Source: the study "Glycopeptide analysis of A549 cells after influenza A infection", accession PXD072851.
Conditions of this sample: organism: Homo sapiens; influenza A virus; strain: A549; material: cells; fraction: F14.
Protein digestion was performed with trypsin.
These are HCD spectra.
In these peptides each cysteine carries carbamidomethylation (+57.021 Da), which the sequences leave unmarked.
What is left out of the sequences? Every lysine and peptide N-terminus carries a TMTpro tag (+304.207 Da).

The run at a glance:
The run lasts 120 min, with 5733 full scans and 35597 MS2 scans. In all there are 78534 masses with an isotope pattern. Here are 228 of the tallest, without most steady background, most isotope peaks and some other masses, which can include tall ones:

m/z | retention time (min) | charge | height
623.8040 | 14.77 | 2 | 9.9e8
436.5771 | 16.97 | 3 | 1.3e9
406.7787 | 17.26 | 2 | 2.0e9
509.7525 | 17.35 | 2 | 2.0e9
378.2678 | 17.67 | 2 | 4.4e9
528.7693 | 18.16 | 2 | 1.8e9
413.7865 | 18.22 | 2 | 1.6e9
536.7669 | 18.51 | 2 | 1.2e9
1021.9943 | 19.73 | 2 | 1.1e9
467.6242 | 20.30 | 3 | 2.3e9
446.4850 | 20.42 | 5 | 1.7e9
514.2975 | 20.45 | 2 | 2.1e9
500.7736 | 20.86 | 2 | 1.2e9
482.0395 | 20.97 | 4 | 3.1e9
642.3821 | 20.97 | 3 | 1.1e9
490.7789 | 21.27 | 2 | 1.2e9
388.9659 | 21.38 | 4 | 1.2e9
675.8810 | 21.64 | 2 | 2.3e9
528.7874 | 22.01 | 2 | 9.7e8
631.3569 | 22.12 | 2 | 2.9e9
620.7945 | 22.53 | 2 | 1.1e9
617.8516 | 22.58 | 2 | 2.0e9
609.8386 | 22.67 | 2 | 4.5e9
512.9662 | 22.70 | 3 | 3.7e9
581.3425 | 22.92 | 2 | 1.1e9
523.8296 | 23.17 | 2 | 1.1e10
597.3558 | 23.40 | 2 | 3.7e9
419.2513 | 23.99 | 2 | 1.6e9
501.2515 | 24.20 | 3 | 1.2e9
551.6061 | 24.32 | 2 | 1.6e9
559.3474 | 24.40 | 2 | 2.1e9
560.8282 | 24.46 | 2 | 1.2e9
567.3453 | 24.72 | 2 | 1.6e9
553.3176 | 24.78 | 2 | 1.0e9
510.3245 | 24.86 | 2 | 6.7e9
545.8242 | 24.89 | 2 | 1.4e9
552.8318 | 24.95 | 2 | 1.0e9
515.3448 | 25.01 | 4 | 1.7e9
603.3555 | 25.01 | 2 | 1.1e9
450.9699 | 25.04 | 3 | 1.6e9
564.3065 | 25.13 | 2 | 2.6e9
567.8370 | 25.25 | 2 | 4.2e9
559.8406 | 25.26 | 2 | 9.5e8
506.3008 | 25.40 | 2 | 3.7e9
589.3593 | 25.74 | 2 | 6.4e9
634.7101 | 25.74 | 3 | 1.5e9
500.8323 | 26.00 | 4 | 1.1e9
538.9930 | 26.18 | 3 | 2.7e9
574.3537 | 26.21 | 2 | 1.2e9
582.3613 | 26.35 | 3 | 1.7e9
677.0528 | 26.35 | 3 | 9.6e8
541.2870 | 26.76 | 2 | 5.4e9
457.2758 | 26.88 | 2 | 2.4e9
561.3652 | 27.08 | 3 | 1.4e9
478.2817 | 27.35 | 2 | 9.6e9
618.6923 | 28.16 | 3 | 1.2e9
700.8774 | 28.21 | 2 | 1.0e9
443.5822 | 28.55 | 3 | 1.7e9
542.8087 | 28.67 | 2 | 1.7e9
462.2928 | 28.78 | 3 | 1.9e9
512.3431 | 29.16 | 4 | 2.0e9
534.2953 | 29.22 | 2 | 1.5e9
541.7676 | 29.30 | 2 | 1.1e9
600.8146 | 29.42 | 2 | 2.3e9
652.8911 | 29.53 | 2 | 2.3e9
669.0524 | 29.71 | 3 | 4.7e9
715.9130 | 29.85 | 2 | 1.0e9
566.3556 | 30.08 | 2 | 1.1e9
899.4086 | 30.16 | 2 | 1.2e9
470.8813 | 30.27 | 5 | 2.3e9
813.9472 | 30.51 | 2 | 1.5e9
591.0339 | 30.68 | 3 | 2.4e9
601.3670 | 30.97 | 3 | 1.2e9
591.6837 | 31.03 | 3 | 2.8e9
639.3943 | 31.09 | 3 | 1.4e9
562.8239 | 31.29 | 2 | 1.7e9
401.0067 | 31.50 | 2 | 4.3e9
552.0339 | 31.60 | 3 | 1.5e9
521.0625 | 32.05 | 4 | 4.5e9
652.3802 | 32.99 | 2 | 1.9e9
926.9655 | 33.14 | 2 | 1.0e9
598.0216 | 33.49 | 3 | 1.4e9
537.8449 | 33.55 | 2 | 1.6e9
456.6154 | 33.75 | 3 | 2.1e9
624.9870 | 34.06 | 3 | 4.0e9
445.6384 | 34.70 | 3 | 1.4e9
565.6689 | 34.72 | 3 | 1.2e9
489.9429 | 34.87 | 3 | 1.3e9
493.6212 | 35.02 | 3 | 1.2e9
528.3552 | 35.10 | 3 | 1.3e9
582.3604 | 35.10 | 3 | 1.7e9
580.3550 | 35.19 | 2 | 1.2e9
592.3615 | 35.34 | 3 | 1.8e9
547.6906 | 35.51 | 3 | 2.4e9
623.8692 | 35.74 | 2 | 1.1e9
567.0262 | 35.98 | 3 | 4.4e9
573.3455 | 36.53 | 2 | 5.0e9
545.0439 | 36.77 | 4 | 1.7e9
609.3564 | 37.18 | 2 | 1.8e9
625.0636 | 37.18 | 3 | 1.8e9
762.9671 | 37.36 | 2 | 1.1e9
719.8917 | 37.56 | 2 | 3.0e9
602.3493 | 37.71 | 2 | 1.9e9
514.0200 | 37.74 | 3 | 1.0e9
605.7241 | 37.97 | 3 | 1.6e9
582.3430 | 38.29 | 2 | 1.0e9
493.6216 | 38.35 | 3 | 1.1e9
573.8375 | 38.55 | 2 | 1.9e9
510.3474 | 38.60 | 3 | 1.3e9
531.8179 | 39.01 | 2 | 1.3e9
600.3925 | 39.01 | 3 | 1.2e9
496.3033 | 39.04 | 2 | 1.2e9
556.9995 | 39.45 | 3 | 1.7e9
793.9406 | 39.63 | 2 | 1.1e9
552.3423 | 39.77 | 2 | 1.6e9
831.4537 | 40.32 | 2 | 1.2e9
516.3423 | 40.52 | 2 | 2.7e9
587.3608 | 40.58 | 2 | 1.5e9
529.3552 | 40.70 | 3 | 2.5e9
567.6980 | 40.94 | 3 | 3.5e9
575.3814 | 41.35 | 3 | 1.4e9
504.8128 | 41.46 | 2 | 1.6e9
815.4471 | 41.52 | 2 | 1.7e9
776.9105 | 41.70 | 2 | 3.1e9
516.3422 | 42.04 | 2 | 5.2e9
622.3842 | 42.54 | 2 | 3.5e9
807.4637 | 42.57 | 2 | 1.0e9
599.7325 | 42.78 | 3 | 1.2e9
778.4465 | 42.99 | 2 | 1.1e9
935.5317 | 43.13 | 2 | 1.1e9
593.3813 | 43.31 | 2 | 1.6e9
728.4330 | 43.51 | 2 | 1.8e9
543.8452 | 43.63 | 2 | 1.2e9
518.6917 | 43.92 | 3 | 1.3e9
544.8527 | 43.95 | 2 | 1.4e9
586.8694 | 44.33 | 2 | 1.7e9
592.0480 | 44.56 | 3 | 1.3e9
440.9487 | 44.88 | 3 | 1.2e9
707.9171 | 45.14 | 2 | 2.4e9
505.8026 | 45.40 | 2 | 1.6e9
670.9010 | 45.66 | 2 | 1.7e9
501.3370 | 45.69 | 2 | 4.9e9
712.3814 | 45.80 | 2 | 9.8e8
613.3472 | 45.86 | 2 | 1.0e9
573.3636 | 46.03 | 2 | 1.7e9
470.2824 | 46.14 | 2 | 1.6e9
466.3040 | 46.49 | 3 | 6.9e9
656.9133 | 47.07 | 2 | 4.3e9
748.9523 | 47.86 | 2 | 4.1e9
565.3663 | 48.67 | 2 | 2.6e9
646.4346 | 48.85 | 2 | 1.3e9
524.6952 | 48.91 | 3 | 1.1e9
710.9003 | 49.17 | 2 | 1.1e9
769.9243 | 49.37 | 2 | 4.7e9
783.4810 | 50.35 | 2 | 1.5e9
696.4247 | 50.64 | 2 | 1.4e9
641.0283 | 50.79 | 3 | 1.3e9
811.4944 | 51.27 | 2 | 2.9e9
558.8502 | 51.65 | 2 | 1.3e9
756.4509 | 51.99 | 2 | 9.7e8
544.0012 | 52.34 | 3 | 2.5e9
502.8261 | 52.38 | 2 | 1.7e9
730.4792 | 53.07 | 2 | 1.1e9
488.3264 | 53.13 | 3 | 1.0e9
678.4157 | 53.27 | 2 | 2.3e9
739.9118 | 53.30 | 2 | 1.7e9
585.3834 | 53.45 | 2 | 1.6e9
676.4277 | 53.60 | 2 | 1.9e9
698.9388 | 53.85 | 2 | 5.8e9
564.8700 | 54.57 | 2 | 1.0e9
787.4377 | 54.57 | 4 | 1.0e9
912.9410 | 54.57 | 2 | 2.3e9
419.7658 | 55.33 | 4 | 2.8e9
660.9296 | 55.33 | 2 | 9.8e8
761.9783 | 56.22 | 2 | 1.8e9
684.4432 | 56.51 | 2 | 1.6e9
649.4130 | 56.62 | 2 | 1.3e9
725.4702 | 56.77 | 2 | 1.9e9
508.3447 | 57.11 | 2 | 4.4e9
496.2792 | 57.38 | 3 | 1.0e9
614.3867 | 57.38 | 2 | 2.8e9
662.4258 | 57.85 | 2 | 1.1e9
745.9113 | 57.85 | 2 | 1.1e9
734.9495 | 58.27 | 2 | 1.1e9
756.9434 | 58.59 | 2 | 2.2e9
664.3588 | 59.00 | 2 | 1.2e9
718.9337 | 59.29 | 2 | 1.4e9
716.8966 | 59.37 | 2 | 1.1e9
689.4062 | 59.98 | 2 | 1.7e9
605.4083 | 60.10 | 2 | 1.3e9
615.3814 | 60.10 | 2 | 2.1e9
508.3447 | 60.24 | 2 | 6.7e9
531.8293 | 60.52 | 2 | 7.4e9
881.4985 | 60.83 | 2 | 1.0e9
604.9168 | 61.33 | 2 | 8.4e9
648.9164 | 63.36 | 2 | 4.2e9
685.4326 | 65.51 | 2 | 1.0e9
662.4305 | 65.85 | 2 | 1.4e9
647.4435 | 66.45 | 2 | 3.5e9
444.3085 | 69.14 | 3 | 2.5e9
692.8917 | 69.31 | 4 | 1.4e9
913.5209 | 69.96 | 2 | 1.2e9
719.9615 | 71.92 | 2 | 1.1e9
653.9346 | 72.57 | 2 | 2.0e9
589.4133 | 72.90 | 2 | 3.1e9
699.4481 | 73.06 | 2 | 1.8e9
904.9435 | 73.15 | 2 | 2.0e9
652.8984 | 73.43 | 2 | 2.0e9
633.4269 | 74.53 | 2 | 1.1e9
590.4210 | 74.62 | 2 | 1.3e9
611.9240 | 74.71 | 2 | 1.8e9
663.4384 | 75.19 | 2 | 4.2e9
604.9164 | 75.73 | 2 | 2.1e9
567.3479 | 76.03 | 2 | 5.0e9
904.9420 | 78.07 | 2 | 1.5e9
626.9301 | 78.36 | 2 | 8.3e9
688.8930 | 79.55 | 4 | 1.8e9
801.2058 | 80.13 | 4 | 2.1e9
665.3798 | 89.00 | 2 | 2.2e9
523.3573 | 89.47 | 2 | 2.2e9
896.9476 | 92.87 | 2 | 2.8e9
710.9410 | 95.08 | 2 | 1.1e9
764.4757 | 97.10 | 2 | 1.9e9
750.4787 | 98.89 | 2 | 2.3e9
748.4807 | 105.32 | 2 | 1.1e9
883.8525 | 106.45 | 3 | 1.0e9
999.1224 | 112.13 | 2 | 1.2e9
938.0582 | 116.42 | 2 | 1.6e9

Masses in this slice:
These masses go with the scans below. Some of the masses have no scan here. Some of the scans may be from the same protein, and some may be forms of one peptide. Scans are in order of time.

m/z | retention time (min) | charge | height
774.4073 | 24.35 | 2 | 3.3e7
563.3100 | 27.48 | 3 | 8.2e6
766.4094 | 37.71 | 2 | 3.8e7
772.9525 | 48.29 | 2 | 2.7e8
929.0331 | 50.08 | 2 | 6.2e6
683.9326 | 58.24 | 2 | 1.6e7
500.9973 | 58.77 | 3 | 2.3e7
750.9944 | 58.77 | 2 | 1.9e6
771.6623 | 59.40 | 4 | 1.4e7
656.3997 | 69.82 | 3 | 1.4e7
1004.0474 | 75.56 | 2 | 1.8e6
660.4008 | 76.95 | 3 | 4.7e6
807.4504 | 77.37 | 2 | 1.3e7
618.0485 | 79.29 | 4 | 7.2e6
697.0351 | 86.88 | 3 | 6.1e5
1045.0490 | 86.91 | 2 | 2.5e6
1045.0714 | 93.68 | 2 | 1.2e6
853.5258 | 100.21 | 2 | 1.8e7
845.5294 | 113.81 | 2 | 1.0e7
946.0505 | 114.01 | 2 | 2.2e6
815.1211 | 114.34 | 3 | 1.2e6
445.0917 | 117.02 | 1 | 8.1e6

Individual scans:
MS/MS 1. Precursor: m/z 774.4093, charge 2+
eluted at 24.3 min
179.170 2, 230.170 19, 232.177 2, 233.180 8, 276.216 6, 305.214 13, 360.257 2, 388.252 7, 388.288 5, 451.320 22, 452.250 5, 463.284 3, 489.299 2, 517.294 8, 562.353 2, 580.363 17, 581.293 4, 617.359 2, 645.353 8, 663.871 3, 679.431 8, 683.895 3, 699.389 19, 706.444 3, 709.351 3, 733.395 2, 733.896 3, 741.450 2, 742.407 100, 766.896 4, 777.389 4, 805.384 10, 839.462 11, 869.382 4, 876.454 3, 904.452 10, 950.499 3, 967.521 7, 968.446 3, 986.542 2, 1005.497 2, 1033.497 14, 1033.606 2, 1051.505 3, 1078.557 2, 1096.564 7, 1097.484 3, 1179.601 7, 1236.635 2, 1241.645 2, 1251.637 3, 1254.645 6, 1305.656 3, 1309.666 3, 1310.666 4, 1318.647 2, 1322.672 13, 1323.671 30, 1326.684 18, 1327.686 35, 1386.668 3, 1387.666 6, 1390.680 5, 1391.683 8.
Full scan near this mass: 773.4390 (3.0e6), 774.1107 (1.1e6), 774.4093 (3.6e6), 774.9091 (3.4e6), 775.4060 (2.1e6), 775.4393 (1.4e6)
Peak labels:
y_1 +K 451.320
y_2 +E 580.363
y_3 +V 679.431
y_4 +C 839.462
y_5 +Q 967.521
y_6 +E 1096.564
b_1 +M[+15.9949] 452.250
b_2 +E 581.293
b_3 +Q 709.351
b_4 +C 869.382
b_5 +V 968.446
b_6 +E 1097.484
y_2-H2O 562.353
y_5-NH3 950.499
y_6-H2O 1078.557
b_2-CH4SO 517.294
b_3-CH4SO 645.353
b_4-CH4SO 805.384
b_5-CH4SO 904.452
b_6-CH4SO 1033.497
p-CH4SO^2+ 742.407
whole tag 305.214
Best match: M[+15.9949]EQCVEK
Estimated confidence: confident, 99%
Protein: Ras-related protein Rab-27B (RAB27B, O00194)

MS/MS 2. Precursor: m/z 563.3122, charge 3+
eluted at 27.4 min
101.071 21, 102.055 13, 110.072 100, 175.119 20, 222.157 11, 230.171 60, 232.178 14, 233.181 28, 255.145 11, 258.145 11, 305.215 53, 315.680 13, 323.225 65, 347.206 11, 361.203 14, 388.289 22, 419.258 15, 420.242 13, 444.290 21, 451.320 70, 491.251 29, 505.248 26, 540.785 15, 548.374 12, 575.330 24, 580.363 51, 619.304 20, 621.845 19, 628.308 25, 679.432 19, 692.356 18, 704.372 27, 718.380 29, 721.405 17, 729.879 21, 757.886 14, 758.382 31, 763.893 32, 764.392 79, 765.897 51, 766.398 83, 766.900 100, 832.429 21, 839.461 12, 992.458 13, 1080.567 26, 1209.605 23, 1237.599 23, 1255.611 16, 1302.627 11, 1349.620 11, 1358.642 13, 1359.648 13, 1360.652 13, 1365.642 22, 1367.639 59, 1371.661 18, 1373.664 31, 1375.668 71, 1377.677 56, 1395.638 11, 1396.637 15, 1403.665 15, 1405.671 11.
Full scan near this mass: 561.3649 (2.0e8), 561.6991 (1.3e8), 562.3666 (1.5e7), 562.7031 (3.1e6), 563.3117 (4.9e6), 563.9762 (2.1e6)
Against scan 1, this peptide measures about 140.11 Da heavier. Recurring here: scan 1's y_1, y_2, y_3 and y_4. Shifted by that mass: scan 1's b_2 to 721.405 (b_3 here), b_6 to 1237.599 (b_7 here).
Peak labels:
y_1 +K 451.320
y_2 +E 580.363
y_3 +V 679.432
y_4 +C 839.461
b_3 +RME 721.405
b_3^2+ 361.203
b_5^2+ +QC 505.248
b_7 +VE 1237.599
b_7^2+ 619.304
y_7-H2O 1209.605
b_2-NH3 575.330
b_3-NH3 704.372
b_4-NH3 832.429
b_5-NH3 992.458
immonium Q 101.071
immonium E 102.055
whole tag 305.215
Best match: RMEQCVEK
Estimated confidence: confident, 99%
Protein: Ras-related protein Rab-27B (RAB27B, O00194)

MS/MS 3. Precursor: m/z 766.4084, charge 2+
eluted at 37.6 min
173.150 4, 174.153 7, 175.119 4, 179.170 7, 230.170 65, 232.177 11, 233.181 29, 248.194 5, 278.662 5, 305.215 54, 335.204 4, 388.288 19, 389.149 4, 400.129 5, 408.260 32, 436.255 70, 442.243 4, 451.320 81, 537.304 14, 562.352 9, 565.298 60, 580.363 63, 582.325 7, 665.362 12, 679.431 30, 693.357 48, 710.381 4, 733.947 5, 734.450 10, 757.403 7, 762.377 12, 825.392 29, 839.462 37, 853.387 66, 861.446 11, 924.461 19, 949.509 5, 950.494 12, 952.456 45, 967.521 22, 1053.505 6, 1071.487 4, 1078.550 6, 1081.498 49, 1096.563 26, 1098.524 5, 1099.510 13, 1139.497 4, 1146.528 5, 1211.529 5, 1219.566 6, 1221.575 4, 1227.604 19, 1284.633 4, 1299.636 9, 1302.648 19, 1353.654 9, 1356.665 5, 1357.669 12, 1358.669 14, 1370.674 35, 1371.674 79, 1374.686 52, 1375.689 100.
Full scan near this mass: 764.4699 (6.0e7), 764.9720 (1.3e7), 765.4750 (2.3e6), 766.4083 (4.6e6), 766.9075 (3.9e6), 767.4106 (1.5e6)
Compared with scan 1, this peptide measures about 16.00 Da lighter. Recurring here: scan 1's y_1, y_2, y_3, y_4, y_5 and y_6. Moved by the same mass: that scan's b_1 to 436.255, b_2 to 565.298, b_3 to 693.357, b_4 to 853.387, b_5 to 952.456.
Peak labels:
y_1 +K 451.320
y_2 +E 580.363
y_3 +V 679.431
y_4 +C 839.462
y_5 +Q 967.521
y_6 +E 1096.563
b_1 +M 436.255
b_2 +E 565.298
b_3 +Q 693.357
b_4 +C 853.387
b_5 +V 952.456
b_6 +E 1081.498
y_2-H2O 562.352
y_5-H2O 949.509
y_5-NH3 950.494
y_6-H2O 1078.550
a_1 408.260
a_2 537.304
a_3 665.362
a_4 825.392
a_5 924.461
a_6 1053.505
p-H2O^2+ 757.403
int. CVE 389.149
whole tag 305.215
Best match: MEQCVEK
Estimated confidence: confident, 99%
Protein: Ras-related protein Rab-27B (RAB27B, O00194)

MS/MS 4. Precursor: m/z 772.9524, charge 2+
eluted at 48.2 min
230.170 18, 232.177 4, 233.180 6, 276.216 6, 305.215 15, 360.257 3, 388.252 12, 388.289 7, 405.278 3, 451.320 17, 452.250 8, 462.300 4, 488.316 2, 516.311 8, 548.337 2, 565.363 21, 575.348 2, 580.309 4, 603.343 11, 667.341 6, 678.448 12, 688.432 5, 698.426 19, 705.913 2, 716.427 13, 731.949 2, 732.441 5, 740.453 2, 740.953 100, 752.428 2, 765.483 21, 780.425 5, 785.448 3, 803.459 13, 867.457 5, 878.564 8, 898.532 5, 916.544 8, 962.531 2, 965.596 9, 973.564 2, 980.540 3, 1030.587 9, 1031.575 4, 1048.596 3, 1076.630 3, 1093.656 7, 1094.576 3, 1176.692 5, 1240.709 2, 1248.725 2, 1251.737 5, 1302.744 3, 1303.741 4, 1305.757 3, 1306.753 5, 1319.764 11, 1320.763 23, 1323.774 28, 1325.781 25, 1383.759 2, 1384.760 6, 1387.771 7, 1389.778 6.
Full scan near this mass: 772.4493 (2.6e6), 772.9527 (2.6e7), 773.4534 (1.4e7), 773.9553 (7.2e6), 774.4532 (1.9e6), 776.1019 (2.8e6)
Peak labels:
y_1 +K 451.320
y_2 +N 565.363
y_3 +L 678.448
y_4 +S 765.483
y_5 +L 878.564
y_6 +S 965.596
y_7 +Q 1093.656
b_1 +M[+15.9949] 452.250
b_2 +Q 580.309
b_3 +S 667.341
b_4 +L 780.425
b_5 +S 867.457
b_6 +L 980.540
b_7 +N 1094.576
y_2-NH3 548.337
y_7-NH3 1076.630
b_2-CH4SO 516.311
b_3-CH4SO 603.343
b_4-CH4SO 716.427
b_5-CH4SO 803.459
b_6-CH4SO 916.544
b_6-H2O 962.531
b_7-CH4SO 1030.587
a_4 752.428
p-CH4SO^2+ 740.953
whole tag 305.215
Best match: M[+15.9949]QSLSLNK
Estimated confidence: confident, 99%
Protein: 28 kDa heat- and acid-stable phosphoprotein (PDAP1, Q13442)

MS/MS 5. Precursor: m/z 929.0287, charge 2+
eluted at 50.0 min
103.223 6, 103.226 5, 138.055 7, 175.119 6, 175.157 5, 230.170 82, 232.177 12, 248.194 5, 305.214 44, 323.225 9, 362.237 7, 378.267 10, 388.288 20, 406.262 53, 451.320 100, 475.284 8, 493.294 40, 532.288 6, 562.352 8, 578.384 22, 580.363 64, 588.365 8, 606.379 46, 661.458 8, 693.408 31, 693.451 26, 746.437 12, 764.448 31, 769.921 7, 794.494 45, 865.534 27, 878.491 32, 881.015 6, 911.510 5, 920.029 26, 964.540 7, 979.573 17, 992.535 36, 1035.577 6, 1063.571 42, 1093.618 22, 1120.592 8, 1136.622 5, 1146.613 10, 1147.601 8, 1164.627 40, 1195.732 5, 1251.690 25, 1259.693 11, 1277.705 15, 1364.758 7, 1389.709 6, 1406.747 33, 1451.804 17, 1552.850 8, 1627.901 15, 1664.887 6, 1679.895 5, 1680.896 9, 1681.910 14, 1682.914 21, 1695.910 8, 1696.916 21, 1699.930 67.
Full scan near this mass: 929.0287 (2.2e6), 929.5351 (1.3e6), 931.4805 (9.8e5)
Peak labels:
y_1 +K 451.320
y_2 +E 580.363
y_3 +L 693.451
y_4 +T 794.494
y_5 +A 865.534
y_6 +N 979.573
y_7 +N 1093.618
y_9 +SA 1251.690
y_11 +SL 1451.804
b_1 +T 406.262
b_2 +S 493.294
b_3 +L 606.379
b_4 +S 693.408
b_5 +A 764.448
b_6 +N 878.491
b_7 +N 992.535
b_8 +A 1063.571
b_9 +T 1164.627
b_10 +L 1277.705
b_11 +E 1406.747
y_2-H2O 562.352
b_2-H2O 475.284
b_3-H2O 588.365
b_5-H2O 746.437
b_9-H2O 1146.613
b_9-NH3 1147.601
b_10-H2O 1259.693
b_11-NH3 1389.709
a_1 378.267
a_3 578.384
a_7 964.540
a_8 1035.577
a_9 1136.622
p-H2O^2+ 920.029
whole tag 305.214
Best match: TSLSANNATLEK
Estimated confidence: fairly confident, 90%
Protein: Hyaluronan mediated motility receptor (HMMR, O75330)

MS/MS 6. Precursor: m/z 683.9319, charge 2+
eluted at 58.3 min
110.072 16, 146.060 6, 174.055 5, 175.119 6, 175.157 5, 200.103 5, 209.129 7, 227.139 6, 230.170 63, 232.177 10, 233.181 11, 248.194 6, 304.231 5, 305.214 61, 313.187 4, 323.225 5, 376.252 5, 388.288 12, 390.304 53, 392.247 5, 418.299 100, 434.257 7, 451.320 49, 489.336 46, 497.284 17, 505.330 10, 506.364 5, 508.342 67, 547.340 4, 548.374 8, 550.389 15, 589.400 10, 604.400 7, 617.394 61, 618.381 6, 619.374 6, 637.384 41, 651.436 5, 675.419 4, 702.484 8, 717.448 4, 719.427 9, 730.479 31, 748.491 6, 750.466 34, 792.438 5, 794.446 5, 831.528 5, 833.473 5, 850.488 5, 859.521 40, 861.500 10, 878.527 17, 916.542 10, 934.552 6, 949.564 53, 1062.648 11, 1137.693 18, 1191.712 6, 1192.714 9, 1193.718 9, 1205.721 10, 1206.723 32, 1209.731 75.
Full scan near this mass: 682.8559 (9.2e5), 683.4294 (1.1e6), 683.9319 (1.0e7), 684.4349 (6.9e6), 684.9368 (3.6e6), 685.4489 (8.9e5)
Peak labels:
y_1 +K 451.320
y_2 +G 508.342
y_3 +E 637.384
y_4 +L 750.466
y_5 +Q 878.527
y_6 +A 949.564
b_1 +I 418.299
b_2 +A 489.336
b_3 +Q 617.394
b_4 +L 730.479
b_5 +E 859.521
b_6 +G 916.542
y_3-H2O 619.374
y_5-NH3 861.500
a_1 390.304
a_3 589.400
a_4 702.484
a_5 831.528
p-NH3^2+ 675.419
int. AQ 200.103
int. AQL 313.187
whole tag 305.214
Best match: IAQLEGK
Estimated confidence: confident, 99%
Protein: Hyaluronan mediated motility receptor (HMMR, O75330)

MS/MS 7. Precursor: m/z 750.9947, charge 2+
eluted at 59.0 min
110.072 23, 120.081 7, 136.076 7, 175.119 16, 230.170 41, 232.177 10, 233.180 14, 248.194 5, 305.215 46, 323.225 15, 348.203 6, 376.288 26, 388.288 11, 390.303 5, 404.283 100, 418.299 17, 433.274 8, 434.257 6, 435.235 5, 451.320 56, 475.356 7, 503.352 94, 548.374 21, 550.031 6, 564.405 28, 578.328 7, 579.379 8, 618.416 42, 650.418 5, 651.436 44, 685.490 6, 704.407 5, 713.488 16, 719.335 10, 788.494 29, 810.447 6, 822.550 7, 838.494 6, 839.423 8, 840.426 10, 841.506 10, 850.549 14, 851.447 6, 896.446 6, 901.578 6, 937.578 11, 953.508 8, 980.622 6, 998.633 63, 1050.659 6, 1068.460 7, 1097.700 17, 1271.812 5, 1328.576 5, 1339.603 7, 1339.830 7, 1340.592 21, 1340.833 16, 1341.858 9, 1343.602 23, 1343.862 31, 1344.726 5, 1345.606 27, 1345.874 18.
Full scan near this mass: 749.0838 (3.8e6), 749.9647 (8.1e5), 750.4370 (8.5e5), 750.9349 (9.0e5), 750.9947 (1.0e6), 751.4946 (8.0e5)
Peak labels:
y_1 +K 451.320
y_2 +L 564.405
y_3 +S 651.436
y_4 +H 788.494
y_5 +L 901.578
y_6 +P 998.633
y_7 +V 1097.700
b_1 +V 404.283
b_2 +V 503.352
b_4 +PL 713.488
b_5 +H 850.549
b_6 +S 937.578
b_7 +L 1050.659
y_6-H2O 980.622
a_1 376.288
a_2 475.356
a_4 685.490
a_5 822.550
int. PLH 348.203
int. PLHS 435.235
immonium H 110.072
whole tag 305.215
Best match: VVPLHSLK
Estimated confidence: confident, 99%
Protein: Prolyl endopeptidase (PREP, P48147)

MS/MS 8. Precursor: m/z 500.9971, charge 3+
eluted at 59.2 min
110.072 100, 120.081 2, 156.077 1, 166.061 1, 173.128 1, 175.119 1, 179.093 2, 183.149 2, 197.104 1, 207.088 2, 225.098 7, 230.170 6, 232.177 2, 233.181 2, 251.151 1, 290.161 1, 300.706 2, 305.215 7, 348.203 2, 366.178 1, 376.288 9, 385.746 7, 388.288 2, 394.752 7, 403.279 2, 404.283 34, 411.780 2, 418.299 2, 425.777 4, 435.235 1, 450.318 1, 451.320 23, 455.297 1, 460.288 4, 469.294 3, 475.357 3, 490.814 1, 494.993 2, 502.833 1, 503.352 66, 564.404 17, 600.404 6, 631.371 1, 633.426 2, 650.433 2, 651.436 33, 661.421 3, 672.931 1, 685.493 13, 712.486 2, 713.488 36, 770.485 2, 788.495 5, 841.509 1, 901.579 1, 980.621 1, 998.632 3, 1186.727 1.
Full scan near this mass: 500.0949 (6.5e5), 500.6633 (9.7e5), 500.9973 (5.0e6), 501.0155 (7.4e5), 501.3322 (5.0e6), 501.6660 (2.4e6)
Same neutral mass as scan 7, in a different charge state and at about the same time. Recurring here: scan 7's b_2, b_4, y_1, y_2, y_3, y_4, y_5 and y_6.
Peak labels:
y_1 +K 451.320
y_2 +L 564.404
y_3 +S 651.436
y_4 +H 788.495
y_4^2+ 394.752
y_5 +L 901.579
y_6 +P 998.632
b_1 +V 404.283
b_2 +V 503.352
b_3 +P 600.404
b_4 +L 713.488
b_5^2+ +H 425.777
b_6^2+ +S 469.294
y_3-H2O 633.426
y_4-H2O 770.485
y_4-H2O^2+ 385.746
y_6-H2O 980.621
y_6-H2O^2+ 490.814
b_6-H2O^2+ 460.288
a_1 376.288
a_2 475.357
a_4 685.493
p-H2O^3+ 494.993
int. HS-CO 197.104
int. HS-H2O 207.088
int. HS 225.098
int. LH 251.151
int. PLH 348.203
int. PLHS 435.235
immonium H 110.072
whole tag 305.215
Best match: VVPLHSLK
Estimated confidence: confident, 99%
Protein: Prolyl endopeptidase (PREP, P48147)

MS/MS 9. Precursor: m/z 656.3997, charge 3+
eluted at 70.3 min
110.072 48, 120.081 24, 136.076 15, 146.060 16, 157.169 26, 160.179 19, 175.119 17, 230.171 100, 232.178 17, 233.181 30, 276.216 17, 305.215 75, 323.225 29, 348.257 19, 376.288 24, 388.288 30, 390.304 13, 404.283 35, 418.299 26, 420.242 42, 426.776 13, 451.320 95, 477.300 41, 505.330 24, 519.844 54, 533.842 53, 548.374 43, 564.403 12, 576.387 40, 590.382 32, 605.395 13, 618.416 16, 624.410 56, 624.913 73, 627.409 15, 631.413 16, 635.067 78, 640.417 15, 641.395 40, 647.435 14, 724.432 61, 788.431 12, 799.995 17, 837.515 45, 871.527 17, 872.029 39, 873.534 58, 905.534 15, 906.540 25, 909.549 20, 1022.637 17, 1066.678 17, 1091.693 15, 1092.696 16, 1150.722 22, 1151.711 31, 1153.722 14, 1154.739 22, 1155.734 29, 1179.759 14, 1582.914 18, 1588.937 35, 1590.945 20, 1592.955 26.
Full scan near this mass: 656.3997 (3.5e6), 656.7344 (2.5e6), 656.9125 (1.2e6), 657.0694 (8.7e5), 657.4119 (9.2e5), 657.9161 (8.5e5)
Peak labels:
y_1 +K 451.320
y_2 +W[+3.9949] 641.395
y_3 +M[+15.9949] 788.431
b_1 +D 420.242
b_2^2+ +K 426.776
b_3^2+ +T 477.300
b_4 +I 1066.678
b_4^2+ 533.842
b_5 +I 1179.759
b_5^2+ 590.382
y_3-CH4SO 724.432
y_4-CH4SO 837.515
p-CH4SO^3+ 635.067
whole tag 305.215
Best match: DKTIIM[+15.9949]W[+3.9949]K
Estimated confidence: fairly confident, 90%
Protein: Small ribosomal subunit protein RACK1 (RACK1, P63244)

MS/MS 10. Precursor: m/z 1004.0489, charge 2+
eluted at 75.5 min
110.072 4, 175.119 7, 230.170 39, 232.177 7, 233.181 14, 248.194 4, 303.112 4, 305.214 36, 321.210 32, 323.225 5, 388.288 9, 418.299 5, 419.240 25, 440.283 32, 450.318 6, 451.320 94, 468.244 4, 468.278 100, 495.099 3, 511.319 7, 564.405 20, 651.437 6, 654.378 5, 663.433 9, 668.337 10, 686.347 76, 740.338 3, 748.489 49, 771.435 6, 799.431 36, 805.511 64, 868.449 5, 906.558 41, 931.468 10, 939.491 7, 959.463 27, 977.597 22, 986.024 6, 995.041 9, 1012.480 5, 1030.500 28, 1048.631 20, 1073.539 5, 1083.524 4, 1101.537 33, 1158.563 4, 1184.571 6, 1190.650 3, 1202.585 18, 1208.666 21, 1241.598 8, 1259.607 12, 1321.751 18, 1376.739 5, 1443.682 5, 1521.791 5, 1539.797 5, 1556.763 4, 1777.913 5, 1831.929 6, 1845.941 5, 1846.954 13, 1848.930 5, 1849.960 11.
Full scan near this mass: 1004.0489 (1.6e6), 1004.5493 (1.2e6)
Peak labels:
y_1 +K 451.320
y_2 +I 564.405
y_3 +S 651.437
y_4 +P 748.489
y_5 +G 805.511
y_6 +T 906.558
y_7 +A 977.597
y_8 +A 1048.631
y_9 +C 1208.666
y_10 +L 1321.751
b_1 +Y 468.278
b_2 +W[+31.9898] 686.347
b_3 +L 799.431
b_4 +C 959.463
b_5 +A 1030.500
b_6 +A 1101.537
b_7 +T 1202.585
b_8 +G 1259.607
b_10 +PS 1443.682
b_11 +I 1556.763
y_9-H2O 1190.650
b_2-H2O 668.337
b_5-H2O 1012.480
b_6-H2O 1083.524
b_7-H2O 1184.571
b_8-H2O 1241.598
a_1 440.283
a_3 771.435
a_4 931.468
a_6 1073.539
p-H2O^2+ 995.041
int. CAA 303.112
whole tag 305.214
Best match: YW[+31.9898]LCAATGPSIK
Estimated confidence: fairly confident, 90%
Protein: Small ribosomal subunit protein RACK1 (RACK1, P63244)

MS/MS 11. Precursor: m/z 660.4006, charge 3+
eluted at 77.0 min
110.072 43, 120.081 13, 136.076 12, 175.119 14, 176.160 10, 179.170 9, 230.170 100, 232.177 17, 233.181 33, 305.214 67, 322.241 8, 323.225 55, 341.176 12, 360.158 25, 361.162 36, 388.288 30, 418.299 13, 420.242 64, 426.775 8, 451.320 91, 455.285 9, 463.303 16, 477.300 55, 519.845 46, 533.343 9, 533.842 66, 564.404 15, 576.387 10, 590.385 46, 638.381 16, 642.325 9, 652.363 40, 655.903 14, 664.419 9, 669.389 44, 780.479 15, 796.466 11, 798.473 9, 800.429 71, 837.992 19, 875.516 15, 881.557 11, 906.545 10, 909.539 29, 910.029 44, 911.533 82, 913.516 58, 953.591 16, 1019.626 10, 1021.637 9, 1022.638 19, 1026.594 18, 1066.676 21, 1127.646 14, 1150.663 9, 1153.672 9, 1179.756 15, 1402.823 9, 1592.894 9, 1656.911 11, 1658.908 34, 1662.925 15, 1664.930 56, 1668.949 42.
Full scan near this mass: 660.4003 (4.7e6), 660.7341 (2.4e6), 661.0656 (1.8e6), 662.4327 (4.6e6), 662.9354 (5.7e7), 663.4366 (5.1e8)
Against scan 9, this peptide measures about 12.00 Da heavier. Shared peaks include scan 9's b_1, b_2^2+, b_3^2+, b_4, b_4^2+, b_5, b_5^2+ and y_1. Moved by the same mass: scan 9's y_3 to 800.429.
Peak labels:
y_1 +K 451.320
y_2 +W[+31.9898] 669.389
y_3 +M 800.429
y_4 +I 913.516
y_5 +I 1026.594
y_6 +T 1127.646
y_7^2+ +K 780.479
b_1 +D 420.242
b_2^2+ +K 426.775
b_3 +T 953.591
b_3^2+ 477.300
b_4 +I 1066.676
b_4^2+ 533.842
b_5 +I 1179.756
b_5^2+ 590.385
b_6^2+ +M 655.903
y_2-NH3 652.363
whole tag 305.214
Best match: DKTIIMW[+31.9898]K
Estimated confidence: fairly confident, 90%
Protein: Small ribosomal subunit protein RACK1 (RACK1, P63244)

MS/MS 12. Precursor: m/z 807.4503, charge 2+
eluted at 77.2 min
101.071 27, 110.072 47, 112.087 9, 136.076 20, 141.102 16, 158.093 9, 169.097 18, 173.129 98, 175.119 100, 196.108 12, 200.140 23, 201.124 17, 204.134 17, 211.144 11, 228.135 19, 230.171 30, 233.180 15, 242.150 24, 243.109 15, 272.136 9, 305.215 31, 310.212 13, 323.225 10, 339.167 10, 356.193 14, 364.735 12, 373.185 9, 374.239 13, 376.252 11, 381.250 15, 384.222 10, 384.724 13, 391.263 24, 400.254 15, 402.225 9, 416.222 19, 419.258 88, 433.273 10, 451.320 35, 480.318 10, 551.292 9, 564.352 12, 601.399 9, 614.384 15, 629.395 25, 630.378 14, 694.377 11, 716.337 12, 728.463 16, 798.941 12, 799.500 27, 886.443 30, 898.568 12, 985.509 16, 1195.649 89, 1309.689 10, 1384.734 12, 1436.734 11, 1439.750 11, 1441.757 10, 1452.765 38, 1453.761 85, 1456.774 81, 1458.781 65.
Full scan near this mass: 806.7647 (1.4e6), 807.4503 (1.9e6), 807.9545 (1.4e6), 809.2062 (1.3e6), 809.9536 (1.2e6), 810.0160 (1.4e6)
Peak labels:
y_1 +R 175.119
y_5 716.337
y_7 +AV 886.443
y_8 +V 985.509
y_10 +PL 1195.649
b_1 +N 419.258
b_3 +PL 629.395
b_4 +V 728.463
b_5 +A 799.500
b_6 +V 898.568
y_1-NH3 158.093
y_2-NH3 272.136
y_3-NH3 373.185
a_1 391.263
a_3 601.399
p-NH3^2+ 798.941
int. PLV 310.212
int. PLVA 381.250
int. PLVAV 480.318
immonium R-NH3 112.087
immonium Y 136.076
whole tag 305.215
Best match: NPLVAVYYTNR
Estimated confidence: confident, 99%
Protein: E3 ubiquitin-protein ligase CHIP (STUB1, Q9UNE7)

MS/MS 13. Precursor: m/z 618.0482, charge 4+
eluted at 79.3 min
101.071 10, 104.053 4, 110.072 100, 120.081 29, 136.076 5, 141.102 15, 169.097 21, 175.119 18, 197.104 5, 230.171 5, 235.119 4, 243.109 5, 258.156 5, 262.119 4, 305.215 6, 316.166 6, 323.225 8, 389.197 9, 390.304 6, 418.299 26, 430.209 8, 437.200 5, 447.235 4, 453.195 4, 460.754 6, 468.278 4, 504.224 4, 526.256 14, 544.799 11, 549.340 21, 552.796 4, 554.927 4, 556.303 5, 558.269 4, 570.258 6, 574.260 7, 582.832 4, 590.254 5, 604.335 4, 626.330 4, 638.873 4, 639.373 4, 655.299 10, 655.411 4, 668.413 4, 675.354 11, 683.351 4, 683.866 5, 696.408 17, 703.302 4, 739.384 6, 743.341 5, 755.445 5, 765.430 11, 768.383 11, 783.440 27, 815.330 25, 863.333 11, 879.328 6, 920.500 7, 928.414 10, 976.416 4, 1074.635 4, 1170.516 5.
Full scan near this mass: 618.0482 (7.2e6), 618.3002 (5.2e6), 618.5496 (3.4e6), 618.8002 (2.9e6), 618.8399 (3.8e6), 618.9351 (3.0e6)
Peak labels:
y_1 +R 175.119
y_3 +MM[+15.9949] 453.195
y_4 +H 590.254
y_6 +CE 879.328
b_1 +L 418.299
b_2 +M 549.340
b_3 +F 696.408
b_4 +S 783.440
b_5 +H 920.500
b_5^2+ 460.754
b_7^2+ +PA 544.799
b_9^2+ +FN 675.354
b_10^2+ +Q 739.384
y_2-CH4SO 258.156
y_3-CH4SO 389.197
y_4-CH4SO 526.256
y_5-CH4SO 655.299
y_6-CH4SO 815.330
y_7-CH4SO 928.414
y_9-CH4SO 1170.516
b_4-H2O 765.430
a_1 390.304
a_3 668.413
a_4 755.445
int. PA-CO 141.102
int. PA 169.097
int. HP 235.119
int. NQ 243.109
int. FN 262.119
int. PAF 316.166
int. PAFN 430.209
int. PAFNQ 558.269
immonium Q 101.071
immonium M 104.053
immonium H 110.072
immonium F 120.081
whole tag 305.215
Best match: LMFSHPAFNQLCEHMM[+15.9949]R
Estimated confidence: tentative, 50%
Alternatives: LMFSHPAFNQLCEHM[+15.9949]MR [tentative, 45%]
The site of the modification is ambiguous.
Protein: FAST kinase domain-containing protein 2, mitochondrial (FASTKD2, Q9NYY8)

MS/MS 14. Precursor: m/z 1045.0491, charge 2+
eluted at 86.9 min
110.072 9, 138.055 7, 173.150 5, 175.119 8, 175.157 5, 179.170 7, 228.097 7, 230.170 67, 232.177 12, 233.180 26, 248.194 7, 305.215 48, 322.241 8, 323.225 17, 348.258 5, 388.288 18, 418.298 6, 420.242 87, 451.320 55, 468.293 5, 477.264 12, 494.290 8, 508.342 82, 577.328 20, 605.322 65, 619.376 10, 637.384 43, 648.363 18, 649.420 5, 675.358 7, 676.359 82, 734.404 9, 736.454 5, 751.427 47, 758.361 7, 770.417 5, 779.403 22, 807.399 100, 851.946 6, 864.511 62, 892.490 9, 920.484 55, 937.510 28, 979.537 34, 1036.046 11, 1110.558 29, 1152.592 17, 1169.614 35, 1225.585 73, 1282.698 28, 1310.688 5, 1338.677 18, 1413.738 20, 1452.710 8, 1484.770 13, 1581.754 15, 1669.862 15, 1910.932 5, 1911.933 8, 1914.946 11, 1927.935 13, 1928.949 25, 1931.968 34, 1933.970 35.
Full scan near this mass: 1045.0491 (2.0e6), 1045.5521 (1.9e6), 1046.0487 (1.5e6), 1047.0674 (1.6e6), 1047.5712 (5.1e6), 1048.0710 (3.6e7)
Peak labels:
y_1 +K 451.320
y_2 +G 508.342
y_3 +E 637.384
y_4 +N 751.427
y_5 +L 864.511
y_6 +D 979.537
y_7 +W[+3.9949] 1169.614
y_8 +L 1282.698
y_9 +M 1413.738
y_10 +A 1484.770
y_12 +GQ 1669.862
b_1 +D 420.242
b_2 +G 477.264
b_3 +Q 605.322
b_4 +A 676.359
b_5 +M 807.399
b_6 +L 920.484
b_7 +W[+3.9949] 1110.558
b_8 +D 1225.585
b_9 +L 1338.677
b_10 +N 1452.710
b_11 +E 1581.754
y_3-H2O 619.376
y_4-NH3 734.404
y_7-NH3 1152.592
a_3 577.328
a_4 648.363
a_5 779.403
a_6 892.490
p-H2O^2+ 1036.046
whole tag 305.215
Best match: DGQAMLW[+3.9949]DLNEGK
Estimated confidence: fairly confident, 90%
Protein: Small ribosomal subunit protein RACK1 (RACK1, P63244)

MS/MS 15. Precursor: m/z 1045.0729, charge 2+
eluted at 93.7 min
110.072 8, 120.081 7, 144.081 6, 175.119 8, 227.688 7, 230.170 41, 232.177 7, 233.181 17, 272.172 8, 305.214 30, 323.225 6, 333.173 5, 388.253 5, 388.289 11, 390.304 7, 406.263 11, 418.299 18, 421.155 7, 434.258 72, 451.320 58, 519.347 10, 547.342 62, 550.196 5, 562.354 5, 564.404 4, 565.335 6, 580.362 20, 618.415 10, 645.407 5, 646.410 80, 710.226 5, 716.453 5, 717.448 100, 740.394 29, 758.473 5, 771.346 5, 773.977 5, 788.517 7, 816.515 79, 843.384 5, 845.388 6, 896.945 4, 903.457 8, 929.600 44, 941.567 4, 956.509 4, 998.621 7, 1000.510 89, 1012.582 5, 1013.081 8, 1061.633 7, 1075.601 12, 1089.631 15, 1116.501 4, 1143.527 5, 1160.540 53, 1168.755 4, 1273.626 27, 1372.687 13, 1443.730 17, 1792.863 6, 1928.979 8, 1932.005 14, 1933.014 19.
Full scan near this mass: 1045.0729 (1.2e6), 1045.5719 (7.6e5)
Peak labels:
y_1 +K 451.320
y_2 +E 580.362
y_3 +C 740.394
y_4 +Y 903.457
y_5 +P 1000.510
y_6 +C 1160.540
y_7 +I 1273.626
y_8 +V 1372.687
y_9 +A 1443.730
b_1 +E 434.258
b_2 +L 547.342
b_3 +V 646.410
b_4 +A 717.448
b_5 +V 816.515
b_6 +I 929.600
b_7 +C 1089.631
y_2-H2O 562.354
a_1 406.263
a_2 519.347
a_3 618.415
a_5 788.517
a_7 1061.633
int. CPY 421.155
int. PYCE 550.196
whole tag 305.214
Best match: ELVAVICPYCEK
Estimated confidence: confident, 99%
Protein: AN1-type zinc finger protein 1 (ZFAND1, Q8TCF1)

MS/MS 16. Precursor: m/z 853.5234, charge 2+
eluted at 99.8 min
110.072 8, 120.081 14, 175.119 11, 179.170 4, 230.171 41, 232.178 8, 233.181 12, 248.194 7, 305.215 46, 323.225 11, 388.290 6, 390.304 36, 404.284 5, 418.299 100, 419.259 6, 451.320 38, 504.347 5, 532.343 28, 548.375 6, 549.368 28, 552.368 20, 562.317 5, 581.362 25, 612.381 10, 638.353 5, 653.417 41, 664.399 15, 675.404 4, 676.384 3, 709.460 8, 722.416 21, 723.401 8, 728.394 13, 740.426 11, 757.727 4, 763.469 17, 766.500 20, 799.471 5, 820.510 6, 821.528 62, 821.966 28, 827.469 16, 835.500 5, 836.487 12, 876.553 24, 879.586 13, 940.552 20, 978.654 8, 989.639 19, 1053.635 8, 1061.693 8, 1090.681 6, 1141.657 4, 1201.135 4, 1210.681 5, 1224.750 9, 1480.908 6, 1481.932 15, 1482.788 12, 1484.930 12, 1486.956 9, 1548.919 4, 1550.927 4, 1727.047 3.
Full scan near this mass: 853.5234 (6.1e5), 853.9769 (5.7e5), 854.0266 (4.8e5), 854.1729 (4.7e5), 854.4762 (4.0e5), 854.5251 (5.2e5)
Peak labels:
y_1 +K 451.320
y_2 +T 552.368
y_3 +T 653.417
y_4 +I 766.500
y_5 +L 879.586
y_6 +V 978.654
b_1 +L 418.299
b_2 +Y 581.362
b_3 +M[+15.9949] 728.394
b_4 +V 827.469
b_5 +L 940.552
b_6 +I 1053.635
y_7-CH4SO 1061.693
y_8-CH4SO 1224.750
b_3-CH4SO 664.399
b_4-CH4SO 763.469
b_5-CH4SO 876.553
b_6-CH4SO 989.639
b_7-CH4SO 1090.681
a_1 390.304
a_4 799.471
p-CH4SO^2+ 821.528
whole tag 305.215
Best match: LYM[+15.9949]VLITTK
Estimated confidence: confident, 99%
Protein: Coatomer subunit delta (ARCN1, P48444)

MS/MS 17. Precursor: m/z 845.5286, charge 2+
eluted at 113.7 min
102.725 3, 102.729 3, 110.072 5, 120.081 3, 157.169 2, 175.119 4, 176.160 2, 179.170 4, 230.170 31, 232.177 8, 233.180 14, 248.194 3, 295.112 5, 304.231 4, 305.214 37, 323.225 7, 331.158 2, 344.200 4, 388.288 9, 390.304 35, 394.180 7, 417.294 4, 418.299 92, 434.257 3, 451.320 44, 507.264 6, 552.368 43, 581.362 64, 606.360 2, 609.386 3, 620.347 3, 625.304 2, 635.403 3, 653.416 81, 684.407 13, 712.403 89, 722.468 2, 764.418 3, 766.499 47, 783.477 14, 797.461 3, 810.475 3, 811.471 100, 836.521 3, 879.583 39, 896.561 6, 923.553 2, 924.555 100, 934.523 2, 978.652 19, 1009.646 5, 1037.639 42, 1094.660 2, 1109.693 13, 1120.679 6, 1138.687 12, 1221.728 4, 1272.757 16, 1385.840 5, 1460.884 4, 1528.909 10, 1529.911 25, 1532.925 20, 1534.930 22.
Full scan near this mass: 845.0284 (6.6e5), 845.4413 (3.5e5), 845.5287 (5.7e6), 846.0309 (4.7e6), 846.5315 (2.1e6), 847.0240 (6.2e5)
Compared with scan 16, the neutral mass is about 15.99 Da lighter. Shared peaks include that scan's b_1, b_2, y_1, y_2, y_3, y_4, y_5 and y_6. Shifted by that mass: scan 16's b_3 to 712.403, b_4 to 811.471, b_5 to 924.555, b_6 to 1037.639.
Peak labels:
y_1 +K 451.320
y_2 +T 552.368
y_3 +T 653.416
y_4 +I 766.499
y_5 +L 879.583
y_6 +V 978.652
y_7 +M 1109.693
y_8 +Y 1272.757
b_1 +L 418.299
b_2 +Y 581.362
b_3 +M 712.403
b_4 +V 811.471
b_5 +L 924.555
b_6 +I 1037.639
b_7 +T 1138.687
y_3-H2O 635.403
b_7-H2O 1120.679
b_8-H2O 1221.728
a_1 390.304
a_3 684.407
a_4 783.477
a_5 896.561
a_6 1009.646
p-H2O^2+ 836.521
int. YM 295.112
int. MVL 344.200
int. YMV 394.180
int. YMVL 507.264
whole tag 305.214
Best match: LYMVLITTK
Estimated confidence: confident, 99%
Protein: Coatomer subunit delta (ARCN1, P48444)

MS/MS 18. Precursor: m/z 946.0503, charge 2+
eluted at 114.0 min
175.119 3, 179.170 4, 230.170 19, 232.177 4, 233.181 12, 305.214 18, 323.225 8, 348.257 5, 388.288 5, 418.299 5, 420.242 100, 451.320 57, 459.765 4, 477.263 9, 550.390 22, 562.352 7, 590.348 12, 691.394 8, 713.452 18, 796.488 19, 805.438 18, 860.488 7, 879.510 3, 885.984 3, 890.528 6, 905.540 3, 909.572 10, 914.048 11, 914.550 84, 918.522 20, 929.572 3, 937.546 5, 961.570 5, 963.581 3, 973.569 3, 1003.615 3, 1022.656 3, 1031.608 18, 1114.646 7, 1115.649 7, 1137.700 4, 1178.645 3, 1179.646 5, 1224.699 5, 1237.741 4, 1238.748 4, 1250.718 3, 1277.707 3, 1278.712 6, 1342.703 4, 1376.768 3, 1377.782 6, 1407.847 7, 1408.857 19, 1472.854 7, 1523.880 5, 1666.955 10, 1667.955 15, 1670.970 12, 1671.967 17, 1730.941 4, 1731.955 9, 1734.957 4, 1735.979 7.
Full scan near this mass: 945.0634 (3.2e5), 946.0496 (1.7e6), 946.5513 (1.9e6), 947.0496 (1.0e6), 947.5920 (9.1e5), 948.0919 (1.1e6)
Peak labels:
y_1 +K 451.320
y_2 +V 550.390
y_3 +Y 713.452
y_4 +M[+15.9949] 860.488
y_5 +L 973.569
b_1 +N[+0.9840] 420.242
b_2 +G 477.263
b_3 +I 590.348
b_4 +T 691.394
b_5 +N 805.438
b_6 +L 918.522
b_7 +L 1031.608
b_8 +M[+15.9949] 1178.645
y_4-CH4SO 796.488
y_5-CH4SO 909.572
y_6-CH4SO 1022.656
y_8-CH4SO 1237.741
y_10-CH4SO 1407.847
b_8-CH4SO 1114.646
b_9-CH4SO 1277.707
b_10-CH4SO 1376.768
a_3 562.352
a_6 890.528
a_7 1003.615
p-CH4SO^2+ 914.048
whole tag 305.214
b_8-CH4SO isotope 1115.649
b_8 isotope 1179.646
y_8-CH4SO isotope 1238.748
Best match: N[+0.9840]GITNLLM[+15.9949]YVK
Estimated confidence: confident, 99%
Protein: Conserved oligomeric Golgi complex subunit 1 (COG1, Q8WTW3)

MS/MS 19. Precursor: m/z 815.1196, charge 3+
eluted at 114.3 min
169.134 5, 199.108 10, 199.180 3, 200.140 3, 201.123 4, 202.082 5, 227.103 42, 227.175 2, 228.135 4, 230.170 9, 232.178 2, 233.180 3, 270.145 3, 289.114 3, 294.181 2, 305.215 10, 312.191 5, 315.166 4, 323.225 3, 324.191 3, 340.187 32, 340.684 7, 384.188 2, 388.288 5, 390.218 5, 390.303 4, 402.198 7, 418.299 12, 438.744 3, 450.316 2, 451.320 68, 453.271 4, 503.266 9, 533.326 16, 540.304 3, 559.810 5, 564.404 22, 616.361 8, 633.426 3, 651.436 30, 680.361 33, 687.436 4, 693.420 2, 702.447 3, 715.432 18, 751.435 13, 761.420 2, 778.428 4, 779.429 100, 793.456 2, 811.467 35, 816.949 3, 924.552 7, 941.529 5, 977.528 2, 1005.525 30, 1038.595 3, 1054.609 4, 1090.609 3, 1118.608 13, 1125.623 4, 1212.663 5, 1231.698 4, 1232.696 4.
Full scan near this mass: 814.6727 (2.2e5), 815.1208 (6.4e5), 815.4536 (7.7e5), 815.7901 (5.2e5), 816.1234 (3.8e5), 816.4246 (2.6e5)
Peak labels:
y_1 +K 451.320
y_2 +L 564.404
y_3 +S 651.436
y_4 +C 811.467
y_5 +L 924.552
y_6 +N 1038.595
y_7 +S 1125.623
y_8 +S 1212.663
b_1 +I 418.299
b_2 +D 533.326
b_3 +M[+15.9949] 680.361
b_4 +V 779.429
b_6 +PE 1005.525
b_7 +L 1118.608
b_8 +L 1231.698
y_3-H2O 633.426
y_4-H2O 793.456
b_3-CH4SO 616.361
b_4-CH4SO 715.432
b_4-H2O 761.420
b_6-CH4SO 941.529
b_7-CH4SO 1054.609
a_1 390.303
a_4 751.435
a_6 977.528
a_7 1090.609
int. PE-CO 199.108
int. LL-CO 199.180
int. NL-CO 200.140
int. LS 201.123
int. SN 202.082
int. PE 227.103
int. LL 227.175
int. NL 228.135
int. SSN 289.114
int. SNL 315.166
int. PEL 340.187
int. LSSN 402.198
int. PELL 453.271
int. PELLS 540.304
whole tag 305.215
b_8 isotope 1232.696
Best match: IDM[+15.9949]VPELLSSNLCSLK
Estimated confidence: confident, 99%
Protein: Exosome complex exonuclease RRP44 (DIS3, Q9Y2L1)

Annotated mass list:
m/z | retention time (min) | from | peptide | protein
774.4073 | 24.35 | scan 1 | M[+15.9949]EQCVEK | RAB27B
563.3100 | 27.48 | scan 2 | RMEQCVEK | RAB27B
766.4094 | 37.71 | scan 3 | MEQCVEK | RAB27B
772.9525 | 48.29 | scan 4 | M[+15.9949]QSLSLNK | PDAP1
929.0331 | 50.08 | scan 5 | TSLSANNATLEK | HMMR
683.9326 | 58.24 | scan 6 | IAQLEGK | HMMR
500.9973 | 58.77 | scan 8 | VVPLHSLK | PREP
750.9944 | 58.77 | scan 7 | VVPLHSLK | PREP
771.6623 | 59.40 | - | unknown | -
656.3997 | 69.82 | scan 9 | DKTIIM[+15.9949]W[+3.9949]K | RACK1
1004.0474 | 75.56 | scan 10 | YW[+31.9898]LCAATGPSIK | RACK1
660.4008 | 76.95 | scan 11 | DKTIIMW[+31.9898]K | RACK1
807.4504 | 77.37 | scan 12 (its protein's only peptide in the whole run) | NPLVAVYYTNR | STUB1 (rests on one peptide)
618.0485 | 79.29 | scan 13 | LMFSHPAFNQLCEHMM[+15.9949]R (site uncertain) | FASTKD2
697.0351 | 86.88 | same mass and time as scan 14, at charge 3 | DGQAMLW[+3.9949]DLNEGK | RACK1
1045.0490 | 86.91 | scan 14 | DGQAMLW[+3.9949]DLNEGK | RACK1
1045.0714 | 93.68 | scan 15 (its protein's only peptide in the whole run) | ELVAVICPYCEK | ZFAND1 (rests on one peptide)
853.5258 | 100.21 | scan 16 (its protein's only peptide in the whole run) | LYM[+15.9949]VLITTK | ARCN1 (rests on one peptide)
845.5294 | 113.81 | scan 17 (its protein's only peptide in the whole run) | LYMVLITTK | ARCN1 (rests on one peptide)
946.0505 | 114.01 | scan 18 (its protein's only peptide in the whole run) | N[+0.9840]GITNLLM[+15.9949]YVK | COG1 (rests on one peptide)
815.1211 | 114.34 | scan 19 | IDM[+15.9949]VPELLSSNLCSLK | DIS3
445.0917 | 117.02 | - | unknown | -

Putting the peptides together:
- Scans 1, 2 and 3: 2 peptides of Ras-related protein Rab-27B (RAB27B, O00194). These scans cover residues 184-191 of its 218 residues.
- Scans 5 and 6: 2 peptides of Hyaluronan mediated motility receptor (HMMR, O75330). These scans cover residues 127-138 and 209-215 of its 724 residues.
- Scans 9, 10, 11 and 14: 3 peptides of Small ribosomal subunit protein RACK1 (RACK1, P63244). These scans cover residues 37-44, 213-225 and 246-257 of its 317 residues.